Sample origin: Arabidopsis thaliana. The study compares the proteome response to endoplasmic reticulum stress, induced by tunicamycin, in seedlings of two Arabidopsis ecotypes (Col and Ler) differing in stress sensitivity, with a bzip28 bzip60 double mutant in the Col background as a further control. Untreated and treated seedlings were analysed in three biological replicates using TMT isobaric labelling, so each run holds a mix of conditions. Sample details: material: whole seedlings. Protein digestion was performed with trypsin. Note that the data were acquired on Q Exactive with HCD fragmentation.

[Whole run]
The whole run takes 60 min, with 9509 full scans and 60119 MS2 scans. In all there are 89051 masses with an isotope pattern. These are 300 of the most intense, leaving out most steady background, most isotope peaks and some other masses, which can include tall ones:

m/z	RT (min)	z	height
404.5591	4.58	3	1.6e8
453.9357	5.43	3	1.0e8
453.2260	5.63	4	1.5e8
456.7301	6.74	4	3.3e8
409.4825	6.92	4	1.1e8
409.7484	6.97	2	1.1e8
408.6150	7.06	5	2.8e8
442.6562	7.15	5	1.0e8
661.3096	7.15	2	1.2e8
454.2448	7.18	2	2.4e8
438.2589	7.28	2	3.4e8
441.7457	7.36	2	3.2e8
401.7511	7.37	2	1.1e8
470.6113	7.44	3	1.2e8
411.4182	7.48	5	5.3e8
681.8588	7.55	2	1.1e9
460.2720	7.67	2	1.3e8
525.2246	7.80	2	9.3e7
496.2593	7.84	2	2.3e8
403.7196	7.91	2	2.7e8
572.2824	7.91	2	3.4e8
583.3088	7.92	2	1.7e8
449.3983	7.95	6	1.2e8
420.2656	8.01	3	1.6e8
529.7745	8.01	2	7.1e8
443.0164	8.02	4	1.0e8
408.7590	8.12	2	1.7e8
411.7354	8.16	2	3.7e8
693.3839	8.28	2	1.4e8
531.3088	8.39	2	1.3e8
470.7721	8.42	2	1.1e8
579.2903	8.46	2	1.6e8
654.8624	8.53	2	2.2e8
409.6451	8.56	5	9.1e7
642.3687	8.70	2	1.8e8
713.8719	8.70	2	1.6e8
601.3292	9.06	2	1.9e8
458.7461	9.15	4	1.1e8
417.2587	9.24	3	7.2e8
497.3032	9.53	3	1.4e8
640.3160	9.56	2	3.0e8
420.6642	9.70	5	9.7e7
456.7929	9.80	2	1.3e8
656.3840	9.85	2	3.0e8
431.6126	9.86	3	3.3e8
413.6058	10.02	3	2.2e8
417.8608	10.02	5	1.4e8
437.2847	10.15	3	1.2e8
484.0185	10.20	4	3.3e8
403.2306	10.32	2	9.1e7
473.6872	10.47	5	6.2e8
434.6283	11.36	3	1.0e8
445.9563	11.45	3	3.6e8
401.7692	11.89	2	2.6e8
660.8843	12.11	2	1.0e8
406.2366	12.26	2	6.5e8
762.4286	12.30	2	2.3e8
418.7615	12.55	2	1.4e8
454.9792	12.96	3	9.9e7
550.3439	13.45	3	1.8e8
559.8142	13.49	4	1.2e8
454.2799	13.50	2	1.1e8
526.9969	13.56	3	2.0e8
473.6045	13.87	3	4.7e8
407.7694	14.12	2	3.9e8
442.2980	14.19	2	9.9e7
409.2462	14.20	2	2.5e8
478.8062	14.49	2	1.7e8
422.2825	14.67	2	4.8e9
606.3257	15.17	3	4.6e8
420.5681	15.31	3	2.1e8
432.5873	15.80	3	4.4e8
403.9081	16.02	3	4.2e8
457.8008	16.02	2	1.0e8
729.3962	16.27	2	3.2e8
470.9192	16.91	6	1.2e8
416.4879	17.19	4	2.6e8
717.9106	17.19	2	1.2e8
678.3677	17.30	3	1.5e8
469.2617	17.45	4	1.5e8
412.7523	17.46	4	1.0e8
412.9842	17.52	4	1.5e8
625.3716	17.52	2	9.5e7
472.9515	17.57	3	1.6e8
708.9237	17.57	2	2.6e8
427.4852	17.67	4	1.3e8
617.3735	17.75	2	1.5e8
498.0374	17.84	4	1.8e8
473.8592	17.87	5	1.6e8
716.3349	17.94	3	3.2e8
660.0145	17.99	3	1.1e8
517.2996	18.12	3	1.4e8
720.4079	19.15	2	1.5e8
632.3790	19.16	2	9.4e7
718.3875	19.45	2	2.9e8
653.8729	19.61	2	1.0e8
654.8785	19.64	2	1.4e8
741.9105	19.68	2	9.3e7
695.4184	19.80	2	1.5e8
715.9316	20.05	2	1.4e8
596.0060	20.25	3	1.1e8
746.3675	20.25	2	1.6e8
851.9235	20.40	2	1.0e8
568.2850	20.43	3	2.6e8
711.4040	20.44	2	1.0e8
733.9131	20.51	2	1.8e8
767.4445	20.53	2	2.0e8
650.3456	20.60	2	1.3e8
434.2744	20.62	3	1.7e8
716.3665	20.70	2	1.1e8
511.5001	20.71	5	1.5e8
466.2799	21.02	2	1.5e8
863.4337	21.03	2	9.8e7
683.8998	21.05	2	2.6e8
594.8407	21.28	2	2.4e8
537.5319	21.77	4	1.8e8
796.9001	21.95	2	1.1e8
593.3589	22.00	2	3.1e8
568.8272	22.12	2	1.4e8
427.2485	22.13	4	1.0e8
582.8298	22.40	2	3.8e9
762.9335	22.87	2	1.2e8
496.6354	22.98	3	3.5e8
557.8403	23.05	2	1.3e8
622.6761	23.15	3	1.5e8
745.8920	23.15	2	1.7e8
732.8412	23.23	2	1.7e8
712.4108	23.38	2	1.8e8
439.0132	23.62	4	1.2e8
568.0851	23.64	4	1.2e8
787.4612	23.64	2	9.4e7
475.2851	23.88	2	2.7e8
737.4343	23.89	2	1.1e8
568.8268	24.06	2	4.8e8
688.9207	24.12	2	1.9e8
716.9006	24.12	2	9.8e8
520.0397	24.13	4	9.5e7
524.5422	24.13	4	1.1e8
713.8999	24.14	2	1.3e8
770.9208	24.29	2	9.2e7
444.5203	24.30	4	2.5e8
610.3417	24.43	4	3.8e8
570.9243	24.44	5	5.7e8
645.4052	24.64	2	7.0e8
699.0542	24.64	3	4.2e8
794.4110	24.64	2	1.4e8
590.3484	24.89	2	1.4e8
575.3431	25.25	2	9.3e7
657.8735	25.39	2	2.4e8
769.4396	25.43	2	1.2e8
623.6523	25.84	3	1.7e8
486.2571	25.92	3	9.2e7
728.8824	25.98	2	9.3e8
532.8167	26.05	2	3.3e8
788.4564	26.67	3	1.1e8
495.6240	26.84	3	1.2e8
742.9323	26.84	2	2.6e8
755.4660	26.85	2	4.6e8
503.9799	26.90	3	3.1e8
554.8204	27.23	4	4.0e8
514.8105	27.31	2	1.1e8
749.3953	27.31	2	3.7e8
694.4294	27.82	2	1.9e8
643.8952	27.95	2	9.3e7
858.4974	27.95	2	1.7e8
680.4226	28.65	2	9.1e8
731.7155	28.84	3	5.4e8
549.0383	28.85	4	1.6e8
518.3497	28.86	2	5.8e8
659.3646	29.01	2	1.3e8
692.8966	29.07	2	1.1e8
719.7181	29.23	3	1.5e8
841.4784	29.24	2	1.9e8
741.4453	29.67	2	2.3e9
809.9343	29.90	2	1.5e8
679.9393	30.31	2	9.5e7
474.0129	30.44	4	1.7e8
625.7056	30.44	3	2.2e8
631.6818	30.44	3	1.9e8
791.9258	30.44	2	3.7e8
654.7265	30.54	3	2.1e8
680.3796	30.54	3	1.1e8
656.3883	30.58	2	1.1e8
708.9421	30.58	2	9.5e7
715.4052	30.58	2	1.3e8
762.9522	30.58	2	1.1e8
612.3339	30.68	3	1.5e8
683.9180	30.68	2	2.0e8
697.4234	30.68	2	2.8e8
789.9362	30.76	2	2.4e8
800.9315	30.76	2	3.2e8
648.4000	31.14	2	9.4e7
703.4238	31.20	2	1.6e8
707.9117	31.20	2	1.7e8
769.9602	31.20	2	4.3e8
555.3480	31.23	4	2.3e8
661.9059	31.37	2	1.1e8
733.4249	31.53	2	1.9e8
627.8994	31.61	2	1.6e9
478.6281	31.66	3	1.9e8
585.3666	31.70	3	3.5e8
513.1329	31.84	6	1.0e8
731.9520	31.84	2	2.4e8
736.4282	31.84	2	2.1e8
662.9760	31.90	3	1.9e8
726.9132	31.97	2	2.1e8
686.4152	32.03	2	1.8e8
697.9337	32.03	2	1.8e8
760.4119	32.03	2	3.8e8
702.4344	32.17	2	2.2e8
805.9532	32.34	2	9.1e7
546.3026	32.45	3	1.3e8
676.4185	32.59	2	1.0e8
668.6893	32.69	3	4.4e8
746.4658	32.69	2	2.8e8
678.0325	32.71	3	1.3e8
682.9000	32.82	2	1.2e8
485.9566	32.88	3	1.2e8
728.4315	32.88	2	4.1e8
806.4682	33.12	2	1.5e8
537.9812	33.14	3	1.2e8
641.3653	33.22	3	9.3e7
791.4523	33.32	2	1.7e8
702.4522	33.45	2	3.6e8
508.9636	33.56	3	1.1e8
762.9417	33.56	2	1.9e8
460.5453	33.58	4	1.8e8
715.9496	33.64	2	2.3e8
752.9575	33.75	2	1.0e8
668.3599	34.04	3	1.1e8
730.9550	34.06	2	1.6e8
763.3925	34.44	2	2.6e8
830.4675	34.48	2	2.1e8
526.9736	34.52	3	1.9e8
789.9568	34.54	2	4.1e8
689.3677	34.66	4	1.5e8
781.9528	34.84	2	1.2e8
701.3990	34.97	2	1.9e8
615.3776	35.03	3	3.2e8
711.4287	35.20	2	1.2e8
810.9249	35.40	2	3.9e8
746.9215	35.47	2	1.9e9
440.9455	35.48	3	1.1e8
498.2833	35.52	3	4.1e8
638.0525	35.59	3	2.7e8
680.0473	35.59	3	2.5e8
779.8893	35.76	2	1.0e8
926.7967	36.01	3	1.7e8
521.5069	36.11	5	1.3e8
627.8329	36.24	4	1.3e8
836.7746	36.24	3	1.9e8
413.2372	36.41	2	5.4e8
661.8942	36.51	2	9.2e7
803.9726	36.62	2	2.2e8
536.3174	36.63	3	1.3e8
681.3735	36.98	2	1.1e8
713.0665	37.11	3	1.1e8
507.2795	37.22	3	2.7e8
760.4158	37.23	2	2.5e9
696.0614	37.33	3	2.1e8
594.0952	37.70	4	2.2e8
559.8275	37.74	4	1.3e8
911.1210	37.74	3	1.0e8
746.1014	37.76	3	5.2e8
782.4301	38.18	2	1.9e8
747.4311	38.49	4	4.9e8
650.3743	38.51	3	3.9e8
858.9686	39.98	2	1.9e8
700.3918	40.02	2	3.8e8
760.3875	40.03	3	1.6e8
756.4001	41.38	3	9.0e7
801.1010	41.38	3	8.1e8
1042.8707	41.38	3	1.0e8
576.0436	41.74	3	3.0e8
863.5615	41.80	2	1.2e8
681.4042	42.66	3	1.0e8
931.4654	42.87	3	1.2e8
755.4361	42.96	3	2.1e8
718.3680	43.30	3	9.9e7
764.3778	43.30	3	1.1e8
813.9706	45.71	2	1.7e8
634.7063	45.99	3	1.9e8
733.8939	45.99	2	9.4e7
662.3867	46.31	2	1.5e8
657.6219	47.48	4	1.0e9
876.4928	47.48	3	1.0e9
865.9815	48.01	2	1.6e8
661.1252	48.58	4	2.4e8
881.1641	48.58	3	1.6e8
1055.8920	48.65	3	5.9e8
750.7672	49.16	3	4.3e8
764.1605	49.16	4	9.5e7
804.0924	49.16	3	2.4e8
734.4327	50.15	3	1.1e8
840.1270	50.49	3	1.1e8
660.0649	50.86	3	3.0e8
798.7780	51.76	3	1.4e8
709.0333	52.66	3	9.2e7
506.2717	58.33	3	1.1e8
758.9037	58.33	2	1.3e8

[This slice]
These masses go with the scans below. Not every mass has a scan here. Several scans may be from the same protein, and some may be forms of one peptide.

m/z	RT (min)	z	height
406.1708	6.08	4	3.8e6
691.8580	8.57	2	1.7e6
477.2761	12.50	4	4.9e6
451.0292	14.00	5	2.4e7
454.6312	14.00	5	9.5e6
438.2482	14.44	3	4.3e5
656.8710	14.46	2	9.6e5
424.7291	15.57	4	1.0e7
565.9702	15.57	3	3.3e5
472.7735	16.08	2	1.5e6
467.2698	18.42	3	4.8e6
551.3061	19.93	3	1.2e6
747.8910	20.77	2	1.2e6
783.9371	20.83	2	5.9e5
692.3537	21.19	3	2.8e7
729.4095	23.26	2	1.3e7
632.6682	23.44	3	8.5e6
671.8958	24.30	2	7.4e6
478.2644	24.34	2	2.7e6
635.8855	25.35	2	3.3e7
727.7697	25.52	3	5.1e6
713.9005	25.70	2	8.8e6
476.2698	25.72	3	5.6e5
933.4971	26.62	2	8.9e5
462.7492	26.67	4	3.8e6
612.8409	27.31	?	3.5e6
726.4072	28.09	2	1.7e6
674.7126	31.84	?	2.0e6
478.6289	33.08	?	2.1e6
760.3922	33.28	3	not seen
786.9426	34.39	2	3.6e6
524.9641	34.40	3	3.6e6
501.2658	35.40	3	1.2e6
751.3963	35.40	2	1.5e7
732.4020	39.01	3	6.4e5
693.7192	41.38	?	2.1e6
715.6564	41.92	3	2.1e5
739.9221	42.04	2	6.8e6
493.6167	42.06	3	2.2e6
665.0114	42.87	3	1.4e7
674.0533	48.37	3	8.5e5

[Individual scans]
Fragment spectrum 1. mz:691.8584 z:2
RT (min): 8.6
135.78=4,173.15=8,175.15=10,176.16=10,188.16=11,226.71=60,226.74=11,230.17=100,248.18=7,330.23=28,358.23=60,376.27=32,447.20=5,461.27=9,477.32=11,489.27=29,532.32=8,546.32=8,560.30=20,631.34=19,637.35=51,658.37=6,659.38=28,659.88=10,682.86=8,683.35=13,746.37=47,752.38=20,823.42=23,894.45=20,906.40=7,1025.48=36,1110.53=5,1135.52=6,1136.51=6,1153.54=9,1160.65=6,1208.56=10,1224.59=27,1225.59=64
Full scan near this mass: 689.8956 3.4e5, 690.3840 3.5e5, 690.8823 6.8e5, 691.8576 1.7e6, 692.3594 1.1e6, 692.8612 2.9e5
Leading candidate: (+229.16)-QMAADC(+57.02)TK(+229.16)
Probability correct: 99%
Assignments: {"tag ion": 230.17, "b1": 358.23, "y3": 637.35, "b5": 746.37, "y7": 1025.48, "y1": 376.27, "b2": 489.27, "a1": 330.23, "y5": 823.42, "y4": 752.38, "y6": 894.45, "b3": 560.30, "b4": 631.34, "p-NH3²⁺": 683.35, "y2": 477.32, "a2": 461.27, "a3": 532.32, "p-H2O²⁺": 682.86, "b6": 906.40}

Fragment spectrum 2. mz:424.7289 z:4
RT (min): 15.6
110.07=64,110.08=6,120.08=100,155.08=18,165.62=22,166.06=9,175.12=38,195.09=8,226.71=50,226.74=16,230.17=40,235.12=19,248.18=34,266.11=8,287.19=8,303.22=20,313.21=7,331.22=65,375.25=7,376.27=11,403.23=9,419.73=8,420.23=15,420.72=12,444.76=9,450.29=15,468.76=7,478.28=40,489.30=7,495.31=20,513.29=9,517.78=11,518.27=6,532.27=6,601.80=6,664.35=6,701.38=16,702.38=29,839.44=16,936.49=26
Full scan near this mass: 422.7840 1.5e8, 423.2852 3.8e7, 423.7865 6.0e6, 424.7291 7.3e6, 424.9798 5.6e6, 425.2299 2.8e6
Leading candidate: (+229.16)-TFQGPPHGIQ(+0.98)VER
Probability correct: 98%
Assignments: {"imm F": 120.08, "b1": 331.22, "imm H": 110.07, "b2": 478.28, "tag ion": 230.17, "y1": 175.12, "y6": 702.38, "y8": 936.49, "a1": 303.22, "internal PH": 235.12, "internal GP": 155.08, "y7": 839.44, "a2": 450.29, "y7²⁺": 420.23, "y7²⁺ isotope": 420.72, "b8-NH3²⁺": 517.78, "y3": 403.23, "internal HG": 195.09, "y8²⁺": 468.76, "y4": 532.27}

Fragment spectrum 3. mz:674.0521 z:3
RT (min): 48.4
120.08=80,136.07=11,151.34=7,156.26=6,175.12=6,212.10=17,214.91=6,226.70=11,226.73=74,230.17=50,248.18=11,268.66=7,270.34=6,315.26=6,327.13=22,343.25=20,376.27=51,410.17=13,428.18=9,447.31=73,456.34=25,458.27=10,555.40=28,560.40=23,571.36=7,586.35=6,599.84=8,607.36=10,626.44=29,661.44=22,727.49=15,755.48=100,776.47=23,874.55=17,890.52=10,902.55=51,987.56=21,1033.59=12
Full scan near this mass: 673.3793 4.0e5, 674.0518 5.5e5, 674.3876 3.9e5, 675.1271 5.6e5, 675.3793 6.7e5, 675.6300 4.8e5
Leading candidate: (+229.16)-LLVAEFMPNDTLAK(+229.16)
Probability correct: 99%
Assignments: {"b5": 755.48, "imm F": 120.08, "y2": 447.31, "b6": 902.55, "y1": 376.27, "tag ion": 230.17, "b4": 626.44, "b3": 555.40, "b2": 456.34, "y5": 776.47, "y3": 560.40, "y4": 661.44, "internal PND": 327.13, "y7": 987.56, "b1": 343.25, "a6": 874.55, "internal PN": 212.10, "a5": 727.49, "b7": 1033.59, "y6": 890.52, "internal PNDT": 428.18, "a1": 315.26}

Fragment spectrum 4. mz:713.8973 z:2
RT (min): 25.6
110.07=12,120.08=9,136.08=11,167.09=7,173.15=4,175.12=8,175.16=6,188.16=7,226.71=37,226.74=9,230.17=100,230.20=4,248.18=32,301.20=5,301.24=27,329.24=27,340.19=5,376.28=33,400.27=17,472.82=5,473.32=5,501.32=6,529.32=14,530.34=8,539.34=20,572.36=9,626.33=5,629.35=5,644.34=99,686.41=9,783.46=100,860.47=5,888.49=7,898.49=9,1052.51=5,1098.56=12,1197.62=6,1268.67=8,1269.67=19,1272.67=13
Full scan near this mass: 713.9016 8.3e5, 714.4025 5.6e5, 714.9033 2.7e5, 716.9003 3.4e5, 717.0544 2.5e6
Leading candidate: (+229.16)-VAEDPFYK(+229.16)
Probability correct: 99%
Assignments: {"y4": 783.46, "tag ion": 230.17, "b4": 644.34, "y1": 376.28, "a1": 301.24, "b1": 329.24, "y2": 539.34, "b2": 400.27, "b3": 529.32, "y7": 1098.56, "imm Y": 136.08, "y3": 686.41, "imm F": 120.08, "y5": 898.49, "a3": 501.32, "b4-H2O": 626.33}

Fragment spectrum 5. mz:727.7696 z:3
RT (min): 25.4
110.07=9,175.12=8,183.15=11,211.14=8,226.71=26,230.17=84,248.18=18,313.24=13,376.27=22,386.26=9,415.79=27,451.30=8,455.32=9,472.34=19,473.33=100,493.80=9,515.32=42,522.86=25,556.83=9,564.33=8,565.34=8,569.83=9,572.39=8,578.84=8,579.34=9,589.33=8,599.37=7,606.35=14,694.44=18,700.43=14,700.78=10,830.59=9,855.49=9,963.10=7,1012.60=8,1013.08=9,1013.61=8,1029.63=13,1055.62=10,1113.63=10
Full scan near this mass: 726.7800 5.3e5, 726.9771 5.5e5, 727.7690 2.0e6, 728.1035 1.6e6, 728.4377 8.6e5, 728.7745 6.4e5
Leading candidate: (+229.16)-YGRPLLGC(+47.98)TIK(+229.16)PK(+229.16)
Probability correct: 90%
Assignments: {"y2": 473.33, "tag ion": 230.17, "y3²⁺": 415.79, "y5²⁺": 522.86, "y1": 376.27, "y4²⁺": 472.34, "b3": 606.35, "y3": 830.59, "y2-H2O": 455.32, "b7²⁺": 493.80, "b3-NH3": 589.33, "internal TIK(+229.16)": 572.39}

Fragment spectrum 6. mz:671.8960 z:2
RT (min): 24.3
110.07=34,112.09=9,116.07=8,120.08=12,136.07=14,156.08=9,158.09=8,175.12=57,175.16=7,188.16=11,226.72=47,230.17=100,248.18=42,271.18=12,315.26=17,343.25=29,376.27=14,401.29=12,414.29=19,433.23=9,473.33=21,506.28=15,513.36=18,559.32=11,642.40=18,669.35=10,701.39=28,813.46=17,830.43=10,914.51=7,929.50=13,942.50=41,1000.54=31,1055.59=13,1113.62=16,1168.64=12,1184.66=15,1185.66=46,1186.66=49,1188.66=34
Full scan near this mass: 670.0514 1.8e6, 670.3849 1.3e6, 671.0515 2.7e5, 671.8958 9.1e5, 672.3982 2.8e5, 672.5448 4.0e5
Leading candidate: (+229.16)-LAVEGNEIIR
Probability correct: 99%
Assignments: {"tag ion": 230.17, "y1": 175.12, "b7": 942.50, "y9": 1000.54, "b1": 343.25, "y6": 701.39, "b2": 414.29, "b4": 642.40, "b3": 513.36, "a1": 315.26, "b6": 813.46, "b8": 1055.59, "y8": 929.50, "y3": 401.29, "y2-NH3": 271.18, "y7": 830.43, "imm R-NH3": 112.09, "y1-NH3": 158.09, "a7": 914.51}

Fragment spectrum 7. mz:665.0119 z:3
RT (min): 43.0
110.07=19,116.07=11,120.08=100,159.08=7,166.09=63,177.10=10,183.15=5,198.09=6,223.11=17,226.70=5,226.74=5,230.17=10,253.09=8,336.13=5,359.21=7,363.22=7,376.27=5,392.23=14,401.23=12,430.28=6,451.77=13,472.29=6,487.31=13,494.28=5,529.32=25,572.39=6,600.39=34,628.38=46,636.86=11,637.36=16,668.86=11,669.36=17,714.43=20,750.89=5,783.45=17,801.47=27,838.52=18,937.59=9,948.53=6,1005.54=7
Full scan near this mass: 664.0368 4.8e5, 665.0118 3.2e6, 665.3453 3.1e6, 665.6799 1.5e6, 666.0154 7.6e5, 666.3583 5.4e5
Leading candidate: (+229.16)-ELGVPIVM(+15.99)HDYLTGGF
Probability correct: 99%
Assignments: {"imm F": 120.08, "y1": 166.09, "b4": 628.38, "a4": 600.39, "b3": 529.32, "imm H": 110.07, "b6": 838.52, "y2": 223.11, "b10²⁺ isotope": 669.36, "b10²⁺": 668.86, "tag ion": 230.17, "b7": 937.59, "internal HD": 253.09, "internal TG": 159.08, "b1": 359.21, "b2": 472.29}

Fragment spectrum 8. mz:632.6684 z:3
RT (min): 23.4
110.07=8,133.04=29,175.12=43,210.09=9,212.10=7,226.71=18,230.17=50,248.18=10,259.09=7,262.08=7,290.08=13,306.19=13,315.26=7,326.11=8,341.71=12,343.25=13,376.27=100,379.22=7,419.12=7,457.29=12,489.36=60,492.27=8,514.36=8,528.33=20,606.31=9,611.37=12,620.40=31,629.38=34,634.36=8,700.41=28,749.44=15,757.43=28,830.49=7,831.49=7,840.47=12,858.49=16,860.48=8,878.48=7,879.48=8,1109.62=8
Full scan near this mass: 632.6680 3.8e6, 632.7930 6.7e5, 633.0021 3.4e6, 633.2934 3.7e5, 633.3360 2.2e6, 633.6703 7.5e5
Leading candidate: (+229.16)-LNATAGTC(+57.02)EEMIK(+229.16)
Probability correct: 50%
Next best: (+229.16)-LNATAGTC(+57.02)EEMLK(+229.16), probability 50%
These differ only by I and L, which have the same mass.
Assignments under the best match: {"y1": 376.27, "y2": 489.36, "tag ion": 230.17, "b4": 629.38, "y3": 620.40, "imm C(cam)": 133.04, "b5": 700.41, "b6": 757.43, "b3": 528.33, "b7": 858.49, "y4": 749.44, "b1": 343.25, "internal C(+57.02)E": 290.08, "b4-H2O": 611.37, "b7-H2O": 840.47, "y5-H2O": 860.48, "a7 isotope": 831.49, "internal EE": 259.09, "a7": 830.49, "internal TC(+57.02)": 262.08, "a1": 315.26, "y5": 878.48, "internal C(+57.02)EE": 419.12}

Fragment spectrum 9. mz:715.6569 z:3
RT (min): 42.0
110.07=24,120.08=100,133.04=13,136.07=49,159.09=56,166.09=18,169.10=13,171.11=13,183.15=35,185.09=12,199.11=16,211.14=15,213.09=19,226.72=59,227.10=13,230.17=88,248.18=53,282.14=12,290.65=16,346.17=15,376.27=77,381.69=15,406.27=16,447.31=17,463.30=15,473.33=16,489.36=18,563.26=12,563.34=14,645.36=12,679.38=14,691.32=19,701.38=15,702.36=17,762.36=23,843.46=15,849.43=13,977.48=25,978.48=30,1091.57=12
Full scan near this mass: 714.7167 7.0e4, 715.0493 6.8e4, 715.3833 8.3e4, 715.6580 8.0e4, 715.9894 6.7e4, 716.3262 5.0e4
Leading candidate: (+229.16)-DAM(+15.99)QAQC(+57.02)VYPDWPTAF
Probability correct: 80%
Next best: none of these, probability 20%
Assignments: {"imm F": 120.08, "tag ion": 230.17, "imm W": 159.09, "imm Y": 136.07, "b5": 762.36, "b4": 691.32, "y1": 166.09, "imm C(cam)": 133.04, "b3": 563.26}

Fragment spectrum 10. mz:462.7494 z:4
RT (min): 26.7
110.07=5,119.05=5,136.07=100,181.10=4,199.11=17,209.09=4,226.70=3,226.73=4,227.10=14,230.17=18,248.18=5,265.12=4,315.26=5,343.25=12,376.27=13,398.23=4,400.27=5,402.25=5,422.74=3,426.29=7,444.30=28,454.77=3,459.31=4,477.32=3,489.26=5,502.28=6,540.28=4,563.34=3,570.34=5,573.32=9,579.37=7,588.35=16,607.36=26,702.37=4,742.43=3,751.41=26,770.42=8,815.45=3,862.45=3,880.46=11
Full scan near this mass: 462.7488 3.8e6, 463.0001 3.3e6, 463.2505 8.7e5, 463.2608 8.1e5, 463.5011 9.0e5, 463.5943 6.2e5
Leading candidate: (+229.16)-LTYYTPEYE(-18.01)TK(+229.16)
Probability correct: 55%
Next best: (+229.16)-LTYYTPEYET(-18.01)K(+229.16), probability 35%
The fragments leave the site open.
Assignments under the best match: {"imm Y": 136.07, "b2": 444.30, "b3": 607.36, "y4": 751.41, "tag ion": 230.17, "internal TP": 199.11, "y3": 588.35, "internal PE": 227.10, "y1": 376.27, "b1": 343.25, "y5": 880.46, "b4": 770.42, "a3": 579.37, "b2-H2O": 426.29, "y3-H2O": 570.34, "a1": 315.26, "y6²⁺": 489.26, "internal TY": 265.12, "y2-H2O": 459.31, "internal TP-H2O": 181.10, "internal PE-H2O": 209.09, "y5-H2O": 862.45, "a4": 742.43, "y2": 477.32}

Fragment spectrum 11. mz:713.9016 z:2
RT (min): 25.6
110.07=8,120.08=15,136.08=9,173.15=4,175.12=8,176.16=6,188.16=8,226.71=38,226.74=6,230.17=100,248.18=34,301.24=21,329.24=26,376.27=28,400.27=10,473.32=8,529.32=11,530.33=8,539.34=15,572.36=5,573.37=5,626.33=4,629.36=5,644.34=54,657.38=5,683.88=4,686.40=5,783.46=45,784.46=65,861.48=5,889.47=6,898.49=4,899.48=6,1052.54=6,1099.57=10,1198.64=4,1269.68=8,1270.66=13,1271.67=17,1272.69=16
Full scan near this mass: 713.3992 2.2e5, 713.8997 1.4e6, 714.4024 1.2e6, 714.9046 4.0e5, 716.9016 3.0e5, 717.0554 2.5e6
The same precursor as scan 4 and at about the same time. The peaks in common include that scan's b2, b3, b4, y1, y2, y3, y4 and y5.
Leading candidate: (+229.16)-VAEDPFYK(+229.16)
Probability correct: 99%
Assignments: {"tag ion": 230.17, "b4": 644.34, "y4": 783.46, "y1": 376.27, "b1": 329.24, "a1": 301.24, "y2": 539.34, "imm F": 120.08, "b3": 529.32, "b2": 400.27, "imm Y": 136.08, "y3": 686.40, "y5": 898.49, "b4-H2O": 626.33}

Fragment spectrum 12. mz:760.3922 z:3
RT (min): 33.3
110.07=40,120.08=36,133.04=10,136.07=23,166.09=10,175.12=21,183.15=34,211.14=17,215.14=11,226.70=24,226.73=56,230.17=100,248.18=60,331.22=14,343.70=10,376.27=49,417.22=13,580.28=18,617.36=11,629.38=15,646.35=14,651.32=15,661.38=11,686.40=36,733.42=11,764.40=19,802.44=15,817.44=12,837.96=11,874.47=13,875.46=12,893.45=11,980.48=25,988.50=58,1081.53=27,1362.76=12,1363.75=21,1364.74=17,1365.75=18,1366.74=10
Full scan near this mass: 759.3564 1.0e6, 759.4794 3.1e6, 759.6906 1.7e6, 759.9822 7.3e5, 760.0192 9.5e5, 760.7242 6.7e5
Leading candidate: (+229.16)-TIGQGMGNPLTSELAYGANR
Probability correct: 99%
Assignments: {"tag ion": 230.17, "b8": 988.50, "b5": 686.40, "y10": 1081.53, "y9": 980.48, "imm Y": 136.07, "y1": 175.12, "y7": 764.40, "y5": 580.28, "b4": 629.38, "y6": 651.32, "b1": 331.22, "y4": 417.22, "b6": 817.44, "y8": 893.45}

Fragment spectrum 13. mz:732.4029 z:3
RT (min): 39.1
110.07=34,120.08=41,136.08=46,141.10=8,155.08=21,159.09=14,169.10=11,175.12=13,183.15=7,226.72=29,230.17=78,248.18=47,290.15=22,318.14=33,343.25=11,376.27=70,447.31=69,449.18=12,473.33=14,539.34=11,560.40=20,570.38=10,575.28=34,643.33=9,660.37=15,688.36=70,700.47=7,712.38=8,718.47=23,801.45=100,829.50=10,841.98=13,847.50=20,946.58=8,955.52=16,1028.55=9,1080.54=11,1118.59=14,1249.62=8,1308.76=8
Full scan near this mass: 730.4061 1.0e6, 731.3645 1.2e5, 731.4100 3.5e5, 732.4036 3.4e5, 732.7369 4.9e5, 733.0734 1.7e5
Leading candidate: (+229.16)-NAC(+57.02)IIPGYMVEGTLAK(+229.16)
Probability correct: 99%
Assignments: {"b5": 801.45, "tag ion": 230.17, "y1": 376.27, "b4": 688.36, "y2": 447.31, "imm Y": 136.08, "b3": 575.28, "internal PGY": 318.14, "y5": 718.47, "internal PG": 155.08, "y6": 847.50, "y3": 560.40, "b7": 955.52, "a4": 660.37, "b8": 1118.59, "internal PGYM": 449.18, "y6-H2O": 829.50, "y7": 946.58, "b9": 1249.62, "y5-H2O": 700.47}

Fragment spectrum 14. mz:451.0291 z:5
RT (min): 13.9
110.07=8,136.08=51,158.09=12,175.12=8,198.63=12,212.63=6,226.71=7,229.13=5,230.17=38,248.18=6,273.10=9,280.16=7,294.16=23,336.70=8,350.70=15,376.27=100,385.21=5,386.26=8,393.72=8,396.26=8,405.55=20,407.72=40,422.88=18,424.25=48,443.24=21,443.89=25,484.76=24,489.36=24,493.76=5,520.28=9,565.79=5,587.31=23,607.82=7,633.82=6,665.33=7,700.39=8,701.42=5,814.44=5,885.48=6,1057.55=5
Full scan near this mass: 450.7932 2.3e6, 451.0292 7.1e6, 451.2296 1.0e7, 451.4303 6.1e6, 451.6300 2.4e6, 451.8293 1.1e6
Leading candidate: (+229.16)-GHYLNAT(-18.01)AGTC(+57.02)EEM(+15.99)IK(+229.16)
Probability correct: 55%
Next best: (+229.16)-GHYLNATAGT(-18.01)C(+57.02)EEM(+15.99)IK(+229.16), probability 10%; (+229.16)-GHYLNATAGT(-18.01)C(+57.02)EEM(+15.99)LK(+229.16), probability 10%; (+229.16)-GHYLNATAGTC(+57.02)E(-18.01)EM(+15.99)IK(+229.16), probability 5%; none of these, probability 20%
Assignments under the best match: {"y1": 376.27, "imm Y": 136.08, "b2": 424.25, "b5²⁺": 407.72, "tag ion": 230.17, "y2": 489.36, "b7²⁺": 484.76, "b3": 587.31, "b3²⁺": 294.16, "b6²⁺": 443.24, "b4²⁺": 350.70, "b8²⁺": 520.28, "b4": 700.39, "imm H": 110.07, "a2": 396.26, "b2²⁺": 212.63, "b6": 885.48, "b5": 814.44}

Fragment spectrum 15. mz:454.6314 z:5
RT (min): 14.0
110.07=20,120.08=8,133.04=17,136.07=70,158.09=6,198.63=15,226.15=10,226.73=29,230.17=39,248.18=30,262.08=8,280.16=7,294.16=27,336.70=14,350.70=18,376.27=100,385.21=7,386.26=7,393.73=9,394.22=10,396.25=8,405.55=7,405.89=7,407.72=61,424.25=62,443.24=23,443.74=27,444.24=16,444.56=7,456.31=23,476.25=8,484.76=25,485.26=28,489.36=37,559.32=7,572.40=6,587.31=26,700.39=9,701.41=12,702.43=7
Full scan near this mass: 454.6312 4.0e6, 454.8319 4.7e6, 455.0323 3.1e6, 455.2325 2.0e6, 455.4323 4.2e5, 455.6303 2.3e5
Leading candidate: (+229.16)-GHYLNATAGTC(+57.02)EEM(+15.99)IK(+229.16)
Probability correct: 45%
Next best: (+229.16)-GHYLNATAGTC(+57.02)EEM(+15.99)LK(+229.16), probability 45%
These differ only by I and L, which have the same mass.
Assignments under the best match: {"y1": 376.27, "imm Y": 136.07, "b2": 424.25, "b5²⁺": 407.72, "tag ion": 230.17, "y2": 489.36, "b7-H2O²⁺ isotope": 485.26, "b3²⁺": 294.16, "b3": 587.31, "b7-H2O²⁺": 484.76, "b6²⁺": 443.24, "imm H": 110.07, "b4²⁺": 350.70, "imm C(cam)": 133.04, "b4": 700.39, "internal TC(+57.02)": 262.08, "a2": 396.25, "a3": 559.32, "y3-CH4SO": 572.40}

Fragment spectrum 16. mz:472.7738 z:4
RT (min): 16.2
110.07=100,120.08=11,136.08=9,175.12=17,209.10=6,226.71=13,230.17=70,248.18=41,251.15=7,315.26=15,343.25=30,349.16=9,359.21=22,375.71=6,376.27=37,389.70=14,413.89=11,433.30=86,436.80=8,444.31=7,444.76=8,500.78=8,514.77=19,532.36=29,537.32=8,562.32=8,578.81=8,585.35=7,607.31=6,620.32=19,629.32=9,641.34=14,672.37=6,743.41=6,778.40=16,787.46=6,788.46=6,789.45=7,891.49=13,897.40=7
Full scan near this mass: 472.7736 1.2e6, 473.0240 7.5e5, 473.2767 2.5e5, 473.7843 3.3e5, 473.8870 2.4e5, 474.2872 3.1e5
Leading candidate: (+229.16)-LS(-18.01)GGDHIHAGTVVGK(+229.16)
Probability correct: 55%
Next best: (+229.16)-LSGGD(-18.01)HIHAGTVVGK(+229.16), probability 35%
The fragments leave the site open.
Assignments under the best match: {"imm H": 110.07, "y2": 433.30, "tag ion": 230.17, "y1": 376.27, "b1": 343.25, "y3": 532.36, "b8²⁺": 514.77, "b11-H2O²⁺": 620.32, "b6": 778.40, "a1": 315.26, "b6²⁺": 389.70, "b5": 641.34, "b7": 891.49, "b11²⁺": 629.32, "b10²⁺": 578.81, "internal HI": 251.15, "internal HA": 209.10}

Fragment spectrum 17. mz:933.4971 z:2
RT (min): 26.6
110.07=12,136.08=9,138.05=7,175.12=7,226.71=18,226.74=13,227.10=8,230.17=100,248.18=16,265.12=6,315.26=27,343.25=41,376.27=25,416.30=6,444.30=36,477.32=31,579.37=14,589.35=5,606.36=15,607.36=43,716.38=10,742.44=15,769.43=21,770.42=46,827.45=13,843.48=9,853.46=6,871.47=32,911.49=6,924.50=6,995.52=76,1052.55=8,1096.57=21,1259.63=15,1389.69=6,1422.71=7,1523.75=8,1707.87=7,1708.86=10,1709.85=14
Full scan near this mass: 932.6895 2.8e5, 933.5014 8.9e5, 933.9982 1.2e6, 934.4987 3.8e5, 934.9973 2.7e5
Leading candidate: (+229.16)-LTYYTPEYETK(+229.16)
Probability correct: 99%
Assignments: {"tag ion": 230.17, "y6": 995.52, "b4": 770.42, "b3": 607.36, "b1": 343.25, "b2": 444.30, "b5": 871.47, "y2": 477.32, "a1": 315.26, "y1": 376.27, "y4": 769.43, "y7": 1096.57, "a4": 742.44, "y3": 606.36, "y8": 1259.63, "a3": 579.37, "imm Y": 136.08, "a5": 843.48, "y10": 1523.75, "internal PE": 227.10, "y9": 1422.71, "b5-H2O": 853.46, "internal TY": 265.12, "p-H2O²⁺": 924.50, "a2": 416.30, "b3-H2O": 589.35}

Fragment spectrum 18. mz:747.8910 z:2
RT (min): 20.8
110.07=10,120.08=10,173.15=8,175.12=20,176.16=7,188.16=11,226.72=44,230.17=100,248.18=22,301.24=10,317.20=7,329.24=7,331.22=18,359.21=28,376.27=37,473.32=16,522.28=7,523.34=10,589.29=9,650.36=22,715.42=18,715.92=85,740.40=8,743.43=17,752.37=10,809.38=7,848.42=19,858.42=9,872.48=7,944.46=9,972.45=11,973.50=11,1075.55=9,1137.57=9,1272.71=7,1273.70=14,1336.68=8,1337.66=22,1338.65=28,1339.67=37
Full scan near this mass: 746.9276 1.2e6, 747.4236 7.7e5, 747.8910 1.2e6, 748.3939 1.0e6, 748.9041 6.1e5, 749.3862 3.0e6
Leading candidate: (+229.16)-EYTEGYFK(+229.16)
Probability correct: 99%
Assignments: {"tag ion": 230.17, "y1": 376.27, "b1": 359.21, "a1": 331.22, "y4": 743.43, "b6": 972.45, "y6": 973.50, "y2": 523.34, "imm F": 120.08, "b4": 752.37, "a6": 944.46, "b5": 809.38, "y5": 872.48, "b2": 522.28}

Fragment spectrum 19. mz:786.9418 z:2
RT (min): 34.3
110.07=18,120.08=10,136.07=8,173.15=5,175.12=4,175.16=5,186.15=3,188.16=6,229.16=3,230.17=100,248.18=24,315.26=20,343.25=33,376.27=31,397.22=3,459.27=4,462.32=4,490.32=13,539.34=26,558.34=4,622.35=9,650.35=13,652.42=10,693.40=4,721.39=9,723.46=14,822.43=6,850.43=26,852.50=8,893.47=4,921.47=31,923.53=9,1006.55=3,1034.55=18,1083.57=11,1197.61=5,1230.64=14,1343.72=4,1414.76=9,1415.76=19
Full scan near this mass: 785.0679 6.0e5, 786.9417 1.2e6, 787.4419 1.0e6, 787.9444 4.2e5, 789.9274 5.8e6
Leading candidate: (+229.16)-LFC(+57.02)AEAIYK(+229.16)
Probability correct: 99%
Assignments: {"tag ion": 230.17, "b1": 343.25, "y1": 376.27, "b6": 921.47, "y2": 539.34, "b5": 850.43, "a1": 315.26, "b7": 1034.55, "y8": 1230.64, "y4": 723.46, "b3": 650.35, "b2": 490.32, "y7": 1083.57, "imm F": 120.08, "y3": 652.42, "b4": 721.39, "y6": 923.53, "a3": 622.35, "imm Y": 136.07, "y5": 852.50, "a5": 822.43, "b8": 1197.61, "a2": 462.32, "a6": 893.47, "a4": 693.40, "a7": 1006.55}

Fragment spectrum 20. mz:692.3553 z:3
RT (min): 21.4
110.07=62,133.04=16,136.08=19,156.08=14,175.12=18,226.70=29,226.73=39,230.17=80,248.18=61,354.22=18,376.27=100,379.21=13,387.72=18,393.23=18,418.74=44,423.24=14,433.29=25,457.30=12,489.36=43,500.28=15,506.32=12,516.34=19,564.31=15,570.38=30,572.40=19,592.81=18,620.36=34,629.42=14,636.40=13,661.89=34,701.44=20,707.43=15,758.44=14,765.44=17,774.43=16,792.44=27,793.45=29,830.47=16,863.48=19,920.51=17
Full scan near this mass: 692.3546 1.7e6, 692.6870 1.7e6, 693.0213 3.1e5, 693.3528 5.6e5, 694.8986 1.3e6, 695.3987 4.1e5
Leading candidate: (+229.16)-YLNATAGTC(+57.02)EEM(+15.99)IK(+229.16)
Probability correct: 50%
Next best: (+229.16)-YLNATAGTC(+57.02)EEM(+15.99)LK(+229.16), probability 50%
These differ only by I and L, which have the same mass.
Assignments under the best match: {"y1": 376.27, "tag ion": 230.17, "y2": 489.36, "b3": 620.36, "b5": 792.44, "y4-CH4SO": 701.44, "b6": 863.48, "imm Y": 136.08, "y3-CH4SO": 572.40, "b1": 393.23, "y4": 765.44, "b7": 920.51, "b5-H2O": 774.43, "imm C(cam)": 133.04, "y5-CH4SO": 830.47, "y3": 636.40, "b2": 506.32}

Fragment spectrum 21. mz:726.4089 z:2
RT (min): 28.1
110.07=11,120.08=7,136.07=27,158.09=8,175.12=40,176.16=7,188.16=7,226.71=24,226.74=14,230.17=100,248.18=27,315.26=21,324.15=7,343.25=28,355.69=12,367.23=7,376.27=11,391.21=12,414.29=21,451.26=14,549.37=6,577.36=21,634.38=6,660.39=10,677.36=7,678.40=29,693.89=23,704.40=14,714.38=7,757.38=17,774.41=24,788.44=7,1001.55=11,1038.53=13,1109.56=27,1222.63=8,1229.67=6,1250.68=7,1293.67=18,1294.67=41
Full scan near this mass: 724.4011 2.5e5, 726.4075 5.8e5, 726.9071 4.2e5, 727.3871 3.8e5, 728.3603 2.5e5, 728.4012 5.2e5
Leading candidate: (+229.16)-LAYTPPEYLR
Probability correct: 99%
Assignments: {"tag ion": 230.17, "y1": 175.12, "b4": 678.40, "b1": 343.25, "y9": 1109.56, "imm Y": 136.07, "y6": 774.41, "b2": 414.29, "a1": 315.26, "b3": 577.36, "y6-NH3": 757.38, "y3": 451.26, "y8": 1038.53, "b7": 1001.55, "b4-H2O": 660.39, "y1-NH3": 158.09, "y5": 677.36, "internal PPE": 324.15, "a3": 549.37}

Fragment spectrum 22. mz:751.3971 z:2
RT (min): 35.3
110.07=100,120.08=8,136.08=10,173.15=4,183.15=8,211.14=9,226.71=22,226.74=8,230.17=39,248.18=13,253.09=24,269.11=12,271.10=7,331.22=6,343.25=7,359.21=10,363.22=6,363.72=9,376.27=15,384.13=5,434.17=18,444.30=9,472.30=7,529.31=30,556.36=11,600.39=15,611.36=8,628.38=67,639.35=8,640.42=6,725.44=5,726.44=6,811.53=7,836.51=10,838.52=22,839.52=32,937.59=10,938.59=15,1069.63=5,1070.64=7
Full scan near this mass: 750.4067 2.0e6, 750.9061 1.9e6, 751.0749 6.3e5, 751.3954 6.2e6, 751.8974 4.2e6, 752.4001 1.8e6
Compared with scan 7, the neutral mass is about 491.23 Da lighter. The peaks in common include that scan's b1, b2, b3, b4, b6 and b7.
Leading candidate: (+229.16)-ELGVPIVMHDY
Probability correct: 99%
Assignments: {"imm H": 110.07, "b4": 628.38, "tag ion": 230.17, "b3": 529.31, "internal HD": 253.09, "b6": 838.52, "y3": 434.17, "a4": 600.39, "internal MH": 269.11, "b7": 937.59, "imm Y": 136.08, "b1": 359.21, "a2": 444.30, "internal PI": 211.14, "internal PI-CO": 183.15, "b2": 472.30, "a1": 331.22, "internal MHD": 384.13, "b5": 725.44}

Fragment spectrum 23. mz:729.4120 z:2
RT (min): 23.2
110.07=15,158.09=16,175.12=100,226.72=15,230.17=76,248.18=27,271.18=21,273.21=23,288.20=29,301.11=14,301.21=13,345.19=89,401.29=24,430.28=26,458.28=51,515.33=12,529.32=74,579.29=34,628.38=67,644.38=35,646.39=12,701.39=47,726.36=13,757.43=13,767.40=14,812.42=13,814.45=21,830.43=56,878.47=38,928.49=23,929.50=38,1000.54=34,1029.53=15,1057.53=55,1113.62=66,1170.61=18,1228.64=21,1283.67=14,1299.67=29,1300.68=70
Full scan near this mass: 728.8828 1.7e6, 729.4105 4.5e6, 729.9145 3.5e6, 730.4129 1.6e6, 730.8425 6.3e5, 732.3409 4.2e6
Against scan 6, this peptide measures about 115.03 Da heavier. Recurring here: scan 6's y1, y3, y6, y7, y8 and y9. Shifted by that mass: scan 6's b1 to 458.28 (b2 here), b2 to 529.32 (b3 here), b3 to 628.38 (b4 here), b4 to 757.43 (b5 here), b6 to 928.49 (b7 here).
Leading candidate: (+229.16)-DLAVEGNEIIR
Probability correct: 99%
Assignments: {"y1": 175.12, "b1": 345.19, "tag ion": 230.17, "b3": 529.32, "b4": 628.38, "y10": 1113.62, "y7": 830.43, "b8": 1057.53, "b2": 458.28, "y6": 701.39, "y8": 929.50, "y9": 1000.54, "y2": 288.20, "a2": 430.28, "y3": 401.29, "b7": 928.49, "b6": 814.45, "y2-NH3": 271.18, "b9": 1170.61, "y1-NH3": 158.09, "a8": 1029.53, "internal EGN": 301.11, "y7-H2O": 812.42, "b5": 757.43}

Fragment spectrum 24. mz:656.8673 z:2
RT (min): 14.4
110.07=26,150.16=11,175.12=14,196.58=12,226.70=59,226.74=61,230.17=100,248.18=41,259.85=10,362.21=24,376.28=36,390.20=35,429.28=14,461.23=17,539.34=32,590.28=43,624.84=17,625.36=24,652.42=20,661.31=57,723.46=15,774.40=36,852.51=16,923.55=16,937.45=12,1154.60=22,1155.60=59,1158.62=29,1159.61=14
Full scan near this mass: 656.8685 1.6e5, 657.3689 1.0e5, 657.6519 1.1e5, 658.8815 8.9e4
Against scan 19, this peptide measures about 260.15 Da lighter. The peaks in common include that scan's y1, y2, y3, y4, y5 and y6. Shifted by that mass: that scan's b3 to 390.20 (b1 here), b4 to 461.23 (b2 here), b5 to 590.28 (b3 here), b6 to 661.31 (b4 here), b7 to 774.40 (b5 here).
Leading candidate: (+229.16)-C(+57.02)AEAIYK(+229.16)
Probability correct: 99%
Assignments: {"tag ion": 230.17, "b4": 661.31, "b3": 590.28, "b5": 774.40, "y1": 376.28, "b1": 390.20, "y2": 539.34, "a1": 362.21, "y3": 652.42, "b2": 461.23, "y5": 852.51, "y6": 923.55, "y4": 723.46, "b6": 937.45}

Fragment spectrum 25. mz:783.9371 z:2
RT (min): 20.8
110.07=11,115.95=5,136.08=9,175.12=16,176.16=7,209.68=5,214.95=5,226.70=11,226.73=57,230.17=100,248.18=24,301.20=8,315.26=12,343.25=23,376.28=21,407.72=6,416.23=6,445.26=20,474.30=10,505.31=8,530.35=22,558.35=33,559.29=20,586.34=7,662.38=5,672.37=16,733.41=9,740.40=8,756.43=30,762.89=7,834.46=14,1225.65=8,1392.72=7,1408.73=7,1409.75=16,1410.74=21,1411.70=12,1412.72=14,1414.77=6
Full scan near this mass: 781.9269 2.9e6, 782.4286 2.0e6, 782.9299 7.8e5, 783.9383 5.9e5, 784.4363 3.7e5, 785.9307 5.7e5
Leading candidate: (+229.16)-LMTSATVEEK(+229.16)
Probability correct: 90%
Assignments: {"tag ion": 230.17, "b1": 343.25, "y1": 376.28, "b6": 834.46, "a1": 315.26, "b2": 474.30, "b5": 733.41, "y2": 505.31, "b4": 662.38}

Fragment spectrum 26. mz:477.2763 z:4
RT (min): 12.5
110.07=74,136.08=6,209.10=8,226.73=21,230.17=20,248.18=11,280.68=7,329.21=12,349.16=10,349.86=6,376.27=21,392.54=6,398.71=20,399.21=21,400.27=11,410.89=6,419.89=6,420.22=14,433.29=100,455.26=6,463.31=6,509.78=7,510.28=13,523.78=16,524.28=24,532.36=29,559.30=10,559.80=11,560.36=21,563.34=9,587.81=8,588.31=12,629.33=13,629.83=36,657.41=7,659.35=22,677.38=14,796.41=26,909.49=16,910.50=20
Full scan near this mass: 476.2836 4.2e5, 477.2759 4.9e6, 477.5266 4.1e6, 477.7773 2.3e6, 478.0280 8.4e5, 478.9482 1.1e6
Leading candidate: (+229.16)-LSGGDHIHAGTVVGK(+229.16)
Probability correct: 99%
Assignments: {"y2": 433.29, "imm H": 110.07, "y3": 532.36, "b6": 796.41, "b5": 659.35, "y1": 376.27, "tag ion": 230.17, "b6²⁺": 398.71, "b7": 909.49, "b8²⁺": 523.78, "b11-H2O²⁺": 629.33, "b9²⁺ isotope": 559.80, "b9²⁺": 559.30, "internal HA": 209.10, "b10²⁺": 587.81, "b7²⁺": 455.26}

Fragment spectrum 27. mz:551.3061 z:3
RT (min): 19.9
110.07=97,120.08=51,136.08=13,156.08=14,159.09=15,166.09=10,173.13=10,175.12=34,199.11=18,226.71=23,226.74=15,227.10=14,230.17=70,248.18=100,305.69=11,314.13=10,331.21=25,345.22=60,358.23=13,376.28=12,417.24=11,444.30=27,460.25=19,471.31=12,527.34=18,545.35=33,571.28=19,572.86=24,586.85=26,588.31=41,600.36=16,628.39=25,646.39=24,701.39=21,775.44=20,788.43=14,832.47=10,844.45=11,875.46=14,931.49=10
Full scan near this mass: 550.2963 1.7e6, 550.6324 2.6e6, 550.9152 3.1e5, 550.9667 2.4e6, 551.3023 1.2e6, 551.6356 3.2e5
Leading candidate: (+229.16)-TLTTESSLQDGLR with an M+2 precursor
Probability correct: 90%
Assignments: {"tag ion": 230.17, "y3": 345.22, "y5": 588.31, "y1": 175.12, "b3": 545.35, "b2": 444.30, "b4-H2O": 628.39, "b1": 331.21, "b4": 646.39, "y6": 701.39, "b5": 775.44, "y5-NH3": 571.28, "y4": 460.25, "b3-H2O": 527.34, "y7": 788.43, "y8": 875.46, "b6-H2O": 844.45, "b7-H2O": 931.49}

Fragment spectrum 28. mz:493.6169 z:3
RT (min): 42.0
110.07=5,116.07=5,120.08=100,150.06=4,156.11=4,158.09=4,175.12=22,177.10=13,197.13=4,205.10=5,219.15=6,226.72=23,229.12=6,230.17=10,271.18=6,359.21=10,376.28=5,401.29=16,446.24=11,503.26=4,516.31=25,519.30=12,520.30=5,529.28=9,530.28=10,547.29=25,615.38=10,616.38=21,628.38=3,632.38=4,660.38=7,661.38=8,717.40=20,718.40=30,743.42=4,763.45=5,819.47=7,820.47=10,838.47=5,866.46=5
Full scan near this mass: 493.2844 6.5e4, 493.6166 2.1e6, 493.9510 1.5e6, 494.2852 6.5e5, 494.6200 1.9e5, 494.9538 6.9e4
Leading candidate: (+229.16)-ESTLGFVDLLR
Probability correct: 99%
Assignments: {"imm F": 120.08, "b3": 547.29, "y4": 516.31, "y1": 175.12, "b5": 717.40, "y3": 401.29, "internal GF-CO": 177.10, "a3": 519.30, "b2": 446.24, "y5": 615.38, "b1": 359.21, "tag ion": 230.17, "b3-H2O": 529.28, "b4": 660.38, "y7": 819.47, "internal DL": 229.12, "y2-NH3": 271.18, "a3 isotope": 520.30, "internal GF": 205.10, "a4": 632.38, "y1-NH3": 158.09}

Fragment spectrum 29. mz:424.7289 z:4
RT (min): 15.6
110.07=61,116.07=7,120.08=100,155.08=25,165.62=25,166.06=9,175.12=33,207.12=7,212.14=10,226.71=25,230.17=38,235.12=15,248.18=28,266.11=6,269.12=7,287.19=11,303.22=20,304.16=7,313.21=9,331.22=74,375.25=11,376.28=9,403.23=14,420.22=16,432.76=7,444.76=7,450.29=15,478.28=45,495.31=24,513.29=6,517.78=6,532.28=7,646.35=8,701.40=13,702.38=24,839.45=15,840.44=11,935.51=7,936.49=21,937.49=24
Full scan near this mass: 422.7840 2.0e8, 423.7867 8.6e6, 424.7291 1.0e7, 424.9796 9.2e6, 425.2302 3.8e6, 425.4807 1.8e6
The same precursor as scan 2 and at about the same time. Recurring here: scan 2's b2, y1, y3, y4, y6, y7, y7²⁺ and y8.
Leading candidate: (+229.16)-TFQGPPHGIQ(+0.98)VER
Probability correct: 98%
Assignments: {"imm F": 120.08, "b1": 331.22, "imm H": 110.07, "b2": 478.28, "tag ion": 230.17, "y1": 175.12, "internal GP": 155.08, "y6": 702.38, "y8 isotope": 937.49, "y8": 936.49, "a1": 303.22, "y7²⁺": 420.22, "internal PH": 235.12, "a2": 450.29, "y7": 839.45, "y3": 403.23, "b6-NH3": 840.44, "b4-NH3": 646.35, "y4": 532.28, "internal PH-CO": 207.12, "y2": 304.16, "b8-NH3²⁺": 517.78}

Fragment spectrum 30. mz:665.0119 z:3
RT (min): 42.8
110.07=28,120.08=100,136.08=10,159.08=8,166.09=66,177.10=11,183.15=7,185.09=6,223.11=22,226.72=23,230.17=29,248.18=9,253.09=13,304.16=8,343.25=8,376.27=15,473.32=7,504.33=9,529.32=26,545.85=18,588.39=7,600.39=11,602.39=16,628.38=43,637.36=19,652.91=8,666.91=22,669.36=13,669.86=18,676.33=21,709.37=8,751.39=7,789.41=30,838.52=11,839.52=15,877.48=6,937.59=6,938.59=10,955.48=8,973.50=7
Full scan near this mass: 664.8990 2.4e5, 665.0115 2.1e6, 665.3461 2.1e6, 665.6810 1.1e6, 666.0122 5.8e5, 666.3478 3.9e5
The same precursor as scan 7 and at about the same time. The peaks in common include scan 7's b3, b4, b6, b7, y1 and y2.
Leading candidate: (+229.16)-ELGVPIVM(+15.99)HDYLTGGF
Probability correct: 90%
Assignments: {"imm F": 120.08, "y1": 166.09, "b4": 628.38, "tag ion": 230.17, "imm H": 110.07, "b3": 529.32, "y2": 223.11, "internal HD": 253.09, "b6": 838.52, "a4": 600.39, "imm Y": 136.08, "internal TG": 159.08, "b7": 937.59}

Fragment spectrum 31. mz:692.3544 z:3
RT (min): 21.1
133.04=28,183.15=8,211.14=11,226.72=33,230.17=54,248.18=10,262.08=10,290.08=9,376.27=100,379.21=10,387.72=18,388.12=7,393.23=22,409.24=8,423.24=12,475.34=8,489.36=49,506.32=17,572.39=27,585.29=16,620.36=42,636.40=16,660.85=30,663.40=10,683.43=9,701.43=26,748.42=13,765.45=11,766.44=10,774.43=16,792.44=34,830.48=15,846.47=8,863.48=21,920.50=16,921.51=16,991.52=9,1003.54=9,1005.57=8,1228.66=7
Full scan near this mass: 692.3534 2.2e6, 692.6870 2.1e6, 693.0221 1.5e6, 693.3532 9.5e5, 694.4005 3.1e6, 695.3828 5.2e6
Leading candidate: (+229.16)-YLNATAGTC(+57.02)EEM(+15.99)IK(+229.16)
Probability correct: 50%
Next best: (+229.16)-YLNATAGTC(+57.02)EEM(+15.99)LK(+229.16), probability 50%
These differ only by I and L, which have the same mass.
Assignments under the best match: {"y1": 376.27, "tag ion": 230.17, "y2": 489.36, "b3": 620.36, "b5": 792.44, "imm C(cam)": 133.04, "y3-CH4SO": 572.39, "y4-CH4SO": 701.43, "b1": 393.23, "b6": 863.48, "b2": 506.32, "b5-H2O": 774.43, "b7 isotope": 921.51, "b7": 920.50, "y3": 636.40, "y5-CH4SO": 830.48, "internal TC(+57.02)": 262.08, "internal C(+57.02)E": 290.08, "b8-H2O": 1003.54}

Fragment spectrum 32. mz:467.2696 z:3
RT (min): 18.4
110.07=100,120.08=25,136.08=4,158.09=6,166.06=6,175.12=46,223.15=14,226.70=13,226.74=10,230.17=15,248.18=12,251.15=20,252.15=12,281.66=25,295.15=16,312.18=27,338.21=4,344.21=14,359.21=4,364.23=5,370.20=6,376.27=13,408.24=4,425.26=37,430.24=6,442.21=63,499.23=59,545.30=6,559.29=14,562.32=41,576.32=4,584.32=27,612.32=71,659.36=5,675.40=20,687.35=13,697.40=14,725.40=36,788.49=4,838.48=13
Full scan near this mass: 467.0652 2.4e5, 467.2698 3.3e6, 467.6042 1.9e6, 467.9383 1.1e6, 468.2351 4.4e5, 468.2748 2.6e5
Leading candidate: (+229.16)-DN(-17.03)GLLLHIHR
Probability correct: 75%
Next best: none of these, probability 25%
Assignments: {"imm H": 110.07, "b4": 612.32, "b2": 442.21, "b3": 499.23, "y1": 175.12, "y4": 562.32, "y3": 425.26, "b5": 725.40, "a4": 584.32, "y2": 312.18, "y4²⁺": 281.66, "internal LH": 251.15, "y5": 675.40, "y2-NH3": 295.15, "tag ion": 230.17, "internal LH-CO": 223.15, "a5": 697.40, "b6": 838.48, "y1-NH3": 158.09, "y4-NH3": 545.30, "internal LLH": 364.23, "y3-NH3": 408.24, "y5²⁺": 338.21, "y6": 788.49}

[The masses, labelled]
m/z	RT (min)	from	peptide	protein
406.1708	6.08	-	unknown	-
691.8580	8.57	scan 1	(+229.16)-QMAADC(+57.02)TK(+229.16)	SEC24A
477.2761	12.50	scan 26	(+229.16)-LSGGDHIHAGTVVGK(+229.16)	rbcL
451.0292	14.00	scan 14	(+229.16)-GHYLNAT(-18.01)AGTC(+57.02)EEM(+15.99)IK(+229.16) (site uncertain)	rbcL (or a close relative)
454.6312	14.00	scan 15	(+229.16)-GHYLNATAGTC(+57.02)EEM(+15.99)IK(+229.16) (I or L uncertain)	rbcL (or a close relative)
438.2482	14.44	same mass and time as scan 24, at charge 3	(+229.16)-C(+57.02)AEAIYK(+229.16)	rbcL
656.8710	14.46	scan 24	(+229.16)-C(+57.02)AEAIYK(+229.16)	rbcL
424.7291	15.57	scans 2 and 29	(+229.16)-TFQGPPHGIQ(+0.98)VER	rbcL
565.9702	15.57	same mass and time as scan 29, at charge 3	(+229.16)-TFQGPPHGIQ(+0.98)VER	rbcL
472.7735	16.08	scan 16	(+229.16)-LS(-18.01)GGDHIHAGTVVGK(+229.16) (site uncertain)	rbcL
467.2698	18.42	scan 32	(+229.16)-DN(-17.03)GLLLHIHR (uncertain)	rbcL, if the peptide is right
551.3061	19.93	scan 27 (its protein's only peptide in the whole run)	(+229.16)-TLTTESSLQDGLR with an M+2 precursor	PNG1 (rests on one peptide)
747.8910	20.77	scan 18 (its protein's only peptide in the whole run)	(+229.16)-EYTEGYFK(+229.16)	At1g04350 (rests on one peptide)
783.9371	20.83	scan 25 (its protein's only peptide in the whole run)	(+229.16)-LMTSATVEEK(+229.16)	CHR24 (rests on one peptide)
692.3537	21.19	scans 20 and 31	(+229.16)-YLNATAGTC(+57.02)EEM(+15.99)IK(+229.16) (I or L uncertain)	rbcL (or a close relative)
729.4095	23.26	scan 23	(+229.16)-DLAVEGNEIIR	rbcL
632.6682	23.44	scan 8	(+229.16)-LNATAGTC(+57.02)EEMIK(+229.16) (I or L uncertain)	rbcL (or a close relative)
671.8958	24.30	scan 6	(+229.16)-LAVEGNEIIR	rbcL
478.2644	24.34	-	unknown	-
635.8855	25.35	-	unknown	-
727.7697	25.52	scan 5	(+229.16)-YGRPLLGC(+47.98)TIK(+229.16)PK(+229.16)	rbcL
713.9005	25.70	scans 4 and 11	(+229.16)-VAEDPFYK(+229.16)	SEC24A
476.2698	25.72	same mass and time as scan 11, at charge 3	(+229.16)-VAEDPFYK(+229.16)	SEC24A
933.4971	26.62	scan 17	(+229.16)-LTYYTPEYETK(+229.16)	rbcL
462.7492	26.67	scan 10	(+229.16)-LTYYTPEYE(-18.01)TK(+229.16) (site uncertain)	rbcL
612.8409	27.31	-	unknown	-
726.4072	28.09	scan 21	(+229.16)-LAYTPPEYLR	BSK1 (or a close relative)
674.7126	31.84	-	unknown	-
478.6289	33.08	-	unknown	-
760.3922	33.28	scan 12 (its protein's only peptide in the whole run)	(+229.16)-TIGQGMGNPLTSELAYGANR	PNG1 (rests on one peptide)
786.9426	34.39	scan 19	(+229.16)-LFC(+57.02)AEAIYK(+229.16)	rbcL
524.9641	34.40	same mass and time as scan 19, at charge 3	(+229.16)-LFC(+57.02)AEAIYK(+229.16)	rbcL
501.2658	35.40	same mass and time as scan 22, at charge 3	(+229.16)-ELGVPIVMHDY	rbcL (or a close relative)
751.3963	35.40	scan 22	(+229.16)-ELGVPIVMHDY	rbcL (or a close relative)
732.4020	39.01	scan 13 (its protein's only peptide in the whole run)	(+229.16)-NAC(+57.02)IIPGYMVEGTLAK(+229.16)	CPSF73-I (rests on one peptide)
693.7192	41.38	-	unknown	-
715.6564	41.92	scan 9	(+229.16)-DAM(+15.99)QAQC(+57.02)VYPDWPTAF (uncertain)	BSK1, if the peptide is right
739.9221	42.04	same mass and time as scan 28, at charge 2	(+229.16)-ESTLGFVDLLR	rbcL
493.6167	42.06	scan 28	(+229.16)-ESTLGFVDLLR	rbcL
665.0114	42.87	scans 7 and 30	(+229.16)-ELGVPIVM(+15.99)HDYLTGGF	rbcL
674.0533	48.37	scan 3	(+229.16)-LLVAEFMPNDTLAK(+229.16)	BSK1

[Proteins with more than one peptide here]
- Scans 1, 4 and 11: 2 peptides of Protein transport protein SEC24 A (SEC24A, Q9SFU0). These scans cover residues 611-626 of its 1038 residues.
- Scans 2, 5, 6, 7, 8, 10, 14, 15, 16, 17, 19, 20, 22, 23, 24, 26, 28, 29, 30 and 31: 14 peptides of Ribulose bisphosphate carboxylase large chain (rbcL, O03042). These scans cover residues 22-32, 147-159, 165-177, 219-227, 237-252, 259-274, 320-334, 340-350 and 436-446 of its 479 residues. 4 of the peptides could also come from a close relative. Scan 32 may belong here too.
- Scans 3 and 21: 2 peptides of Serine/threonine-protein kinase BSK1 (BSK1, Q944A7). These scans cover residues 146-159 and 233-242 of its 512 residues. 1 of the peptides could also come from a close relative. Scan 9 may belong here too.
- Scans 12 and 27: 2 peptides of Peptide-N(4)-(N-acetyl-beta-glucosaminyl)asparagine amidase (PNG1, Q9FGY9). These scans cover residues 200-219 and 345-357 of its 721 residues.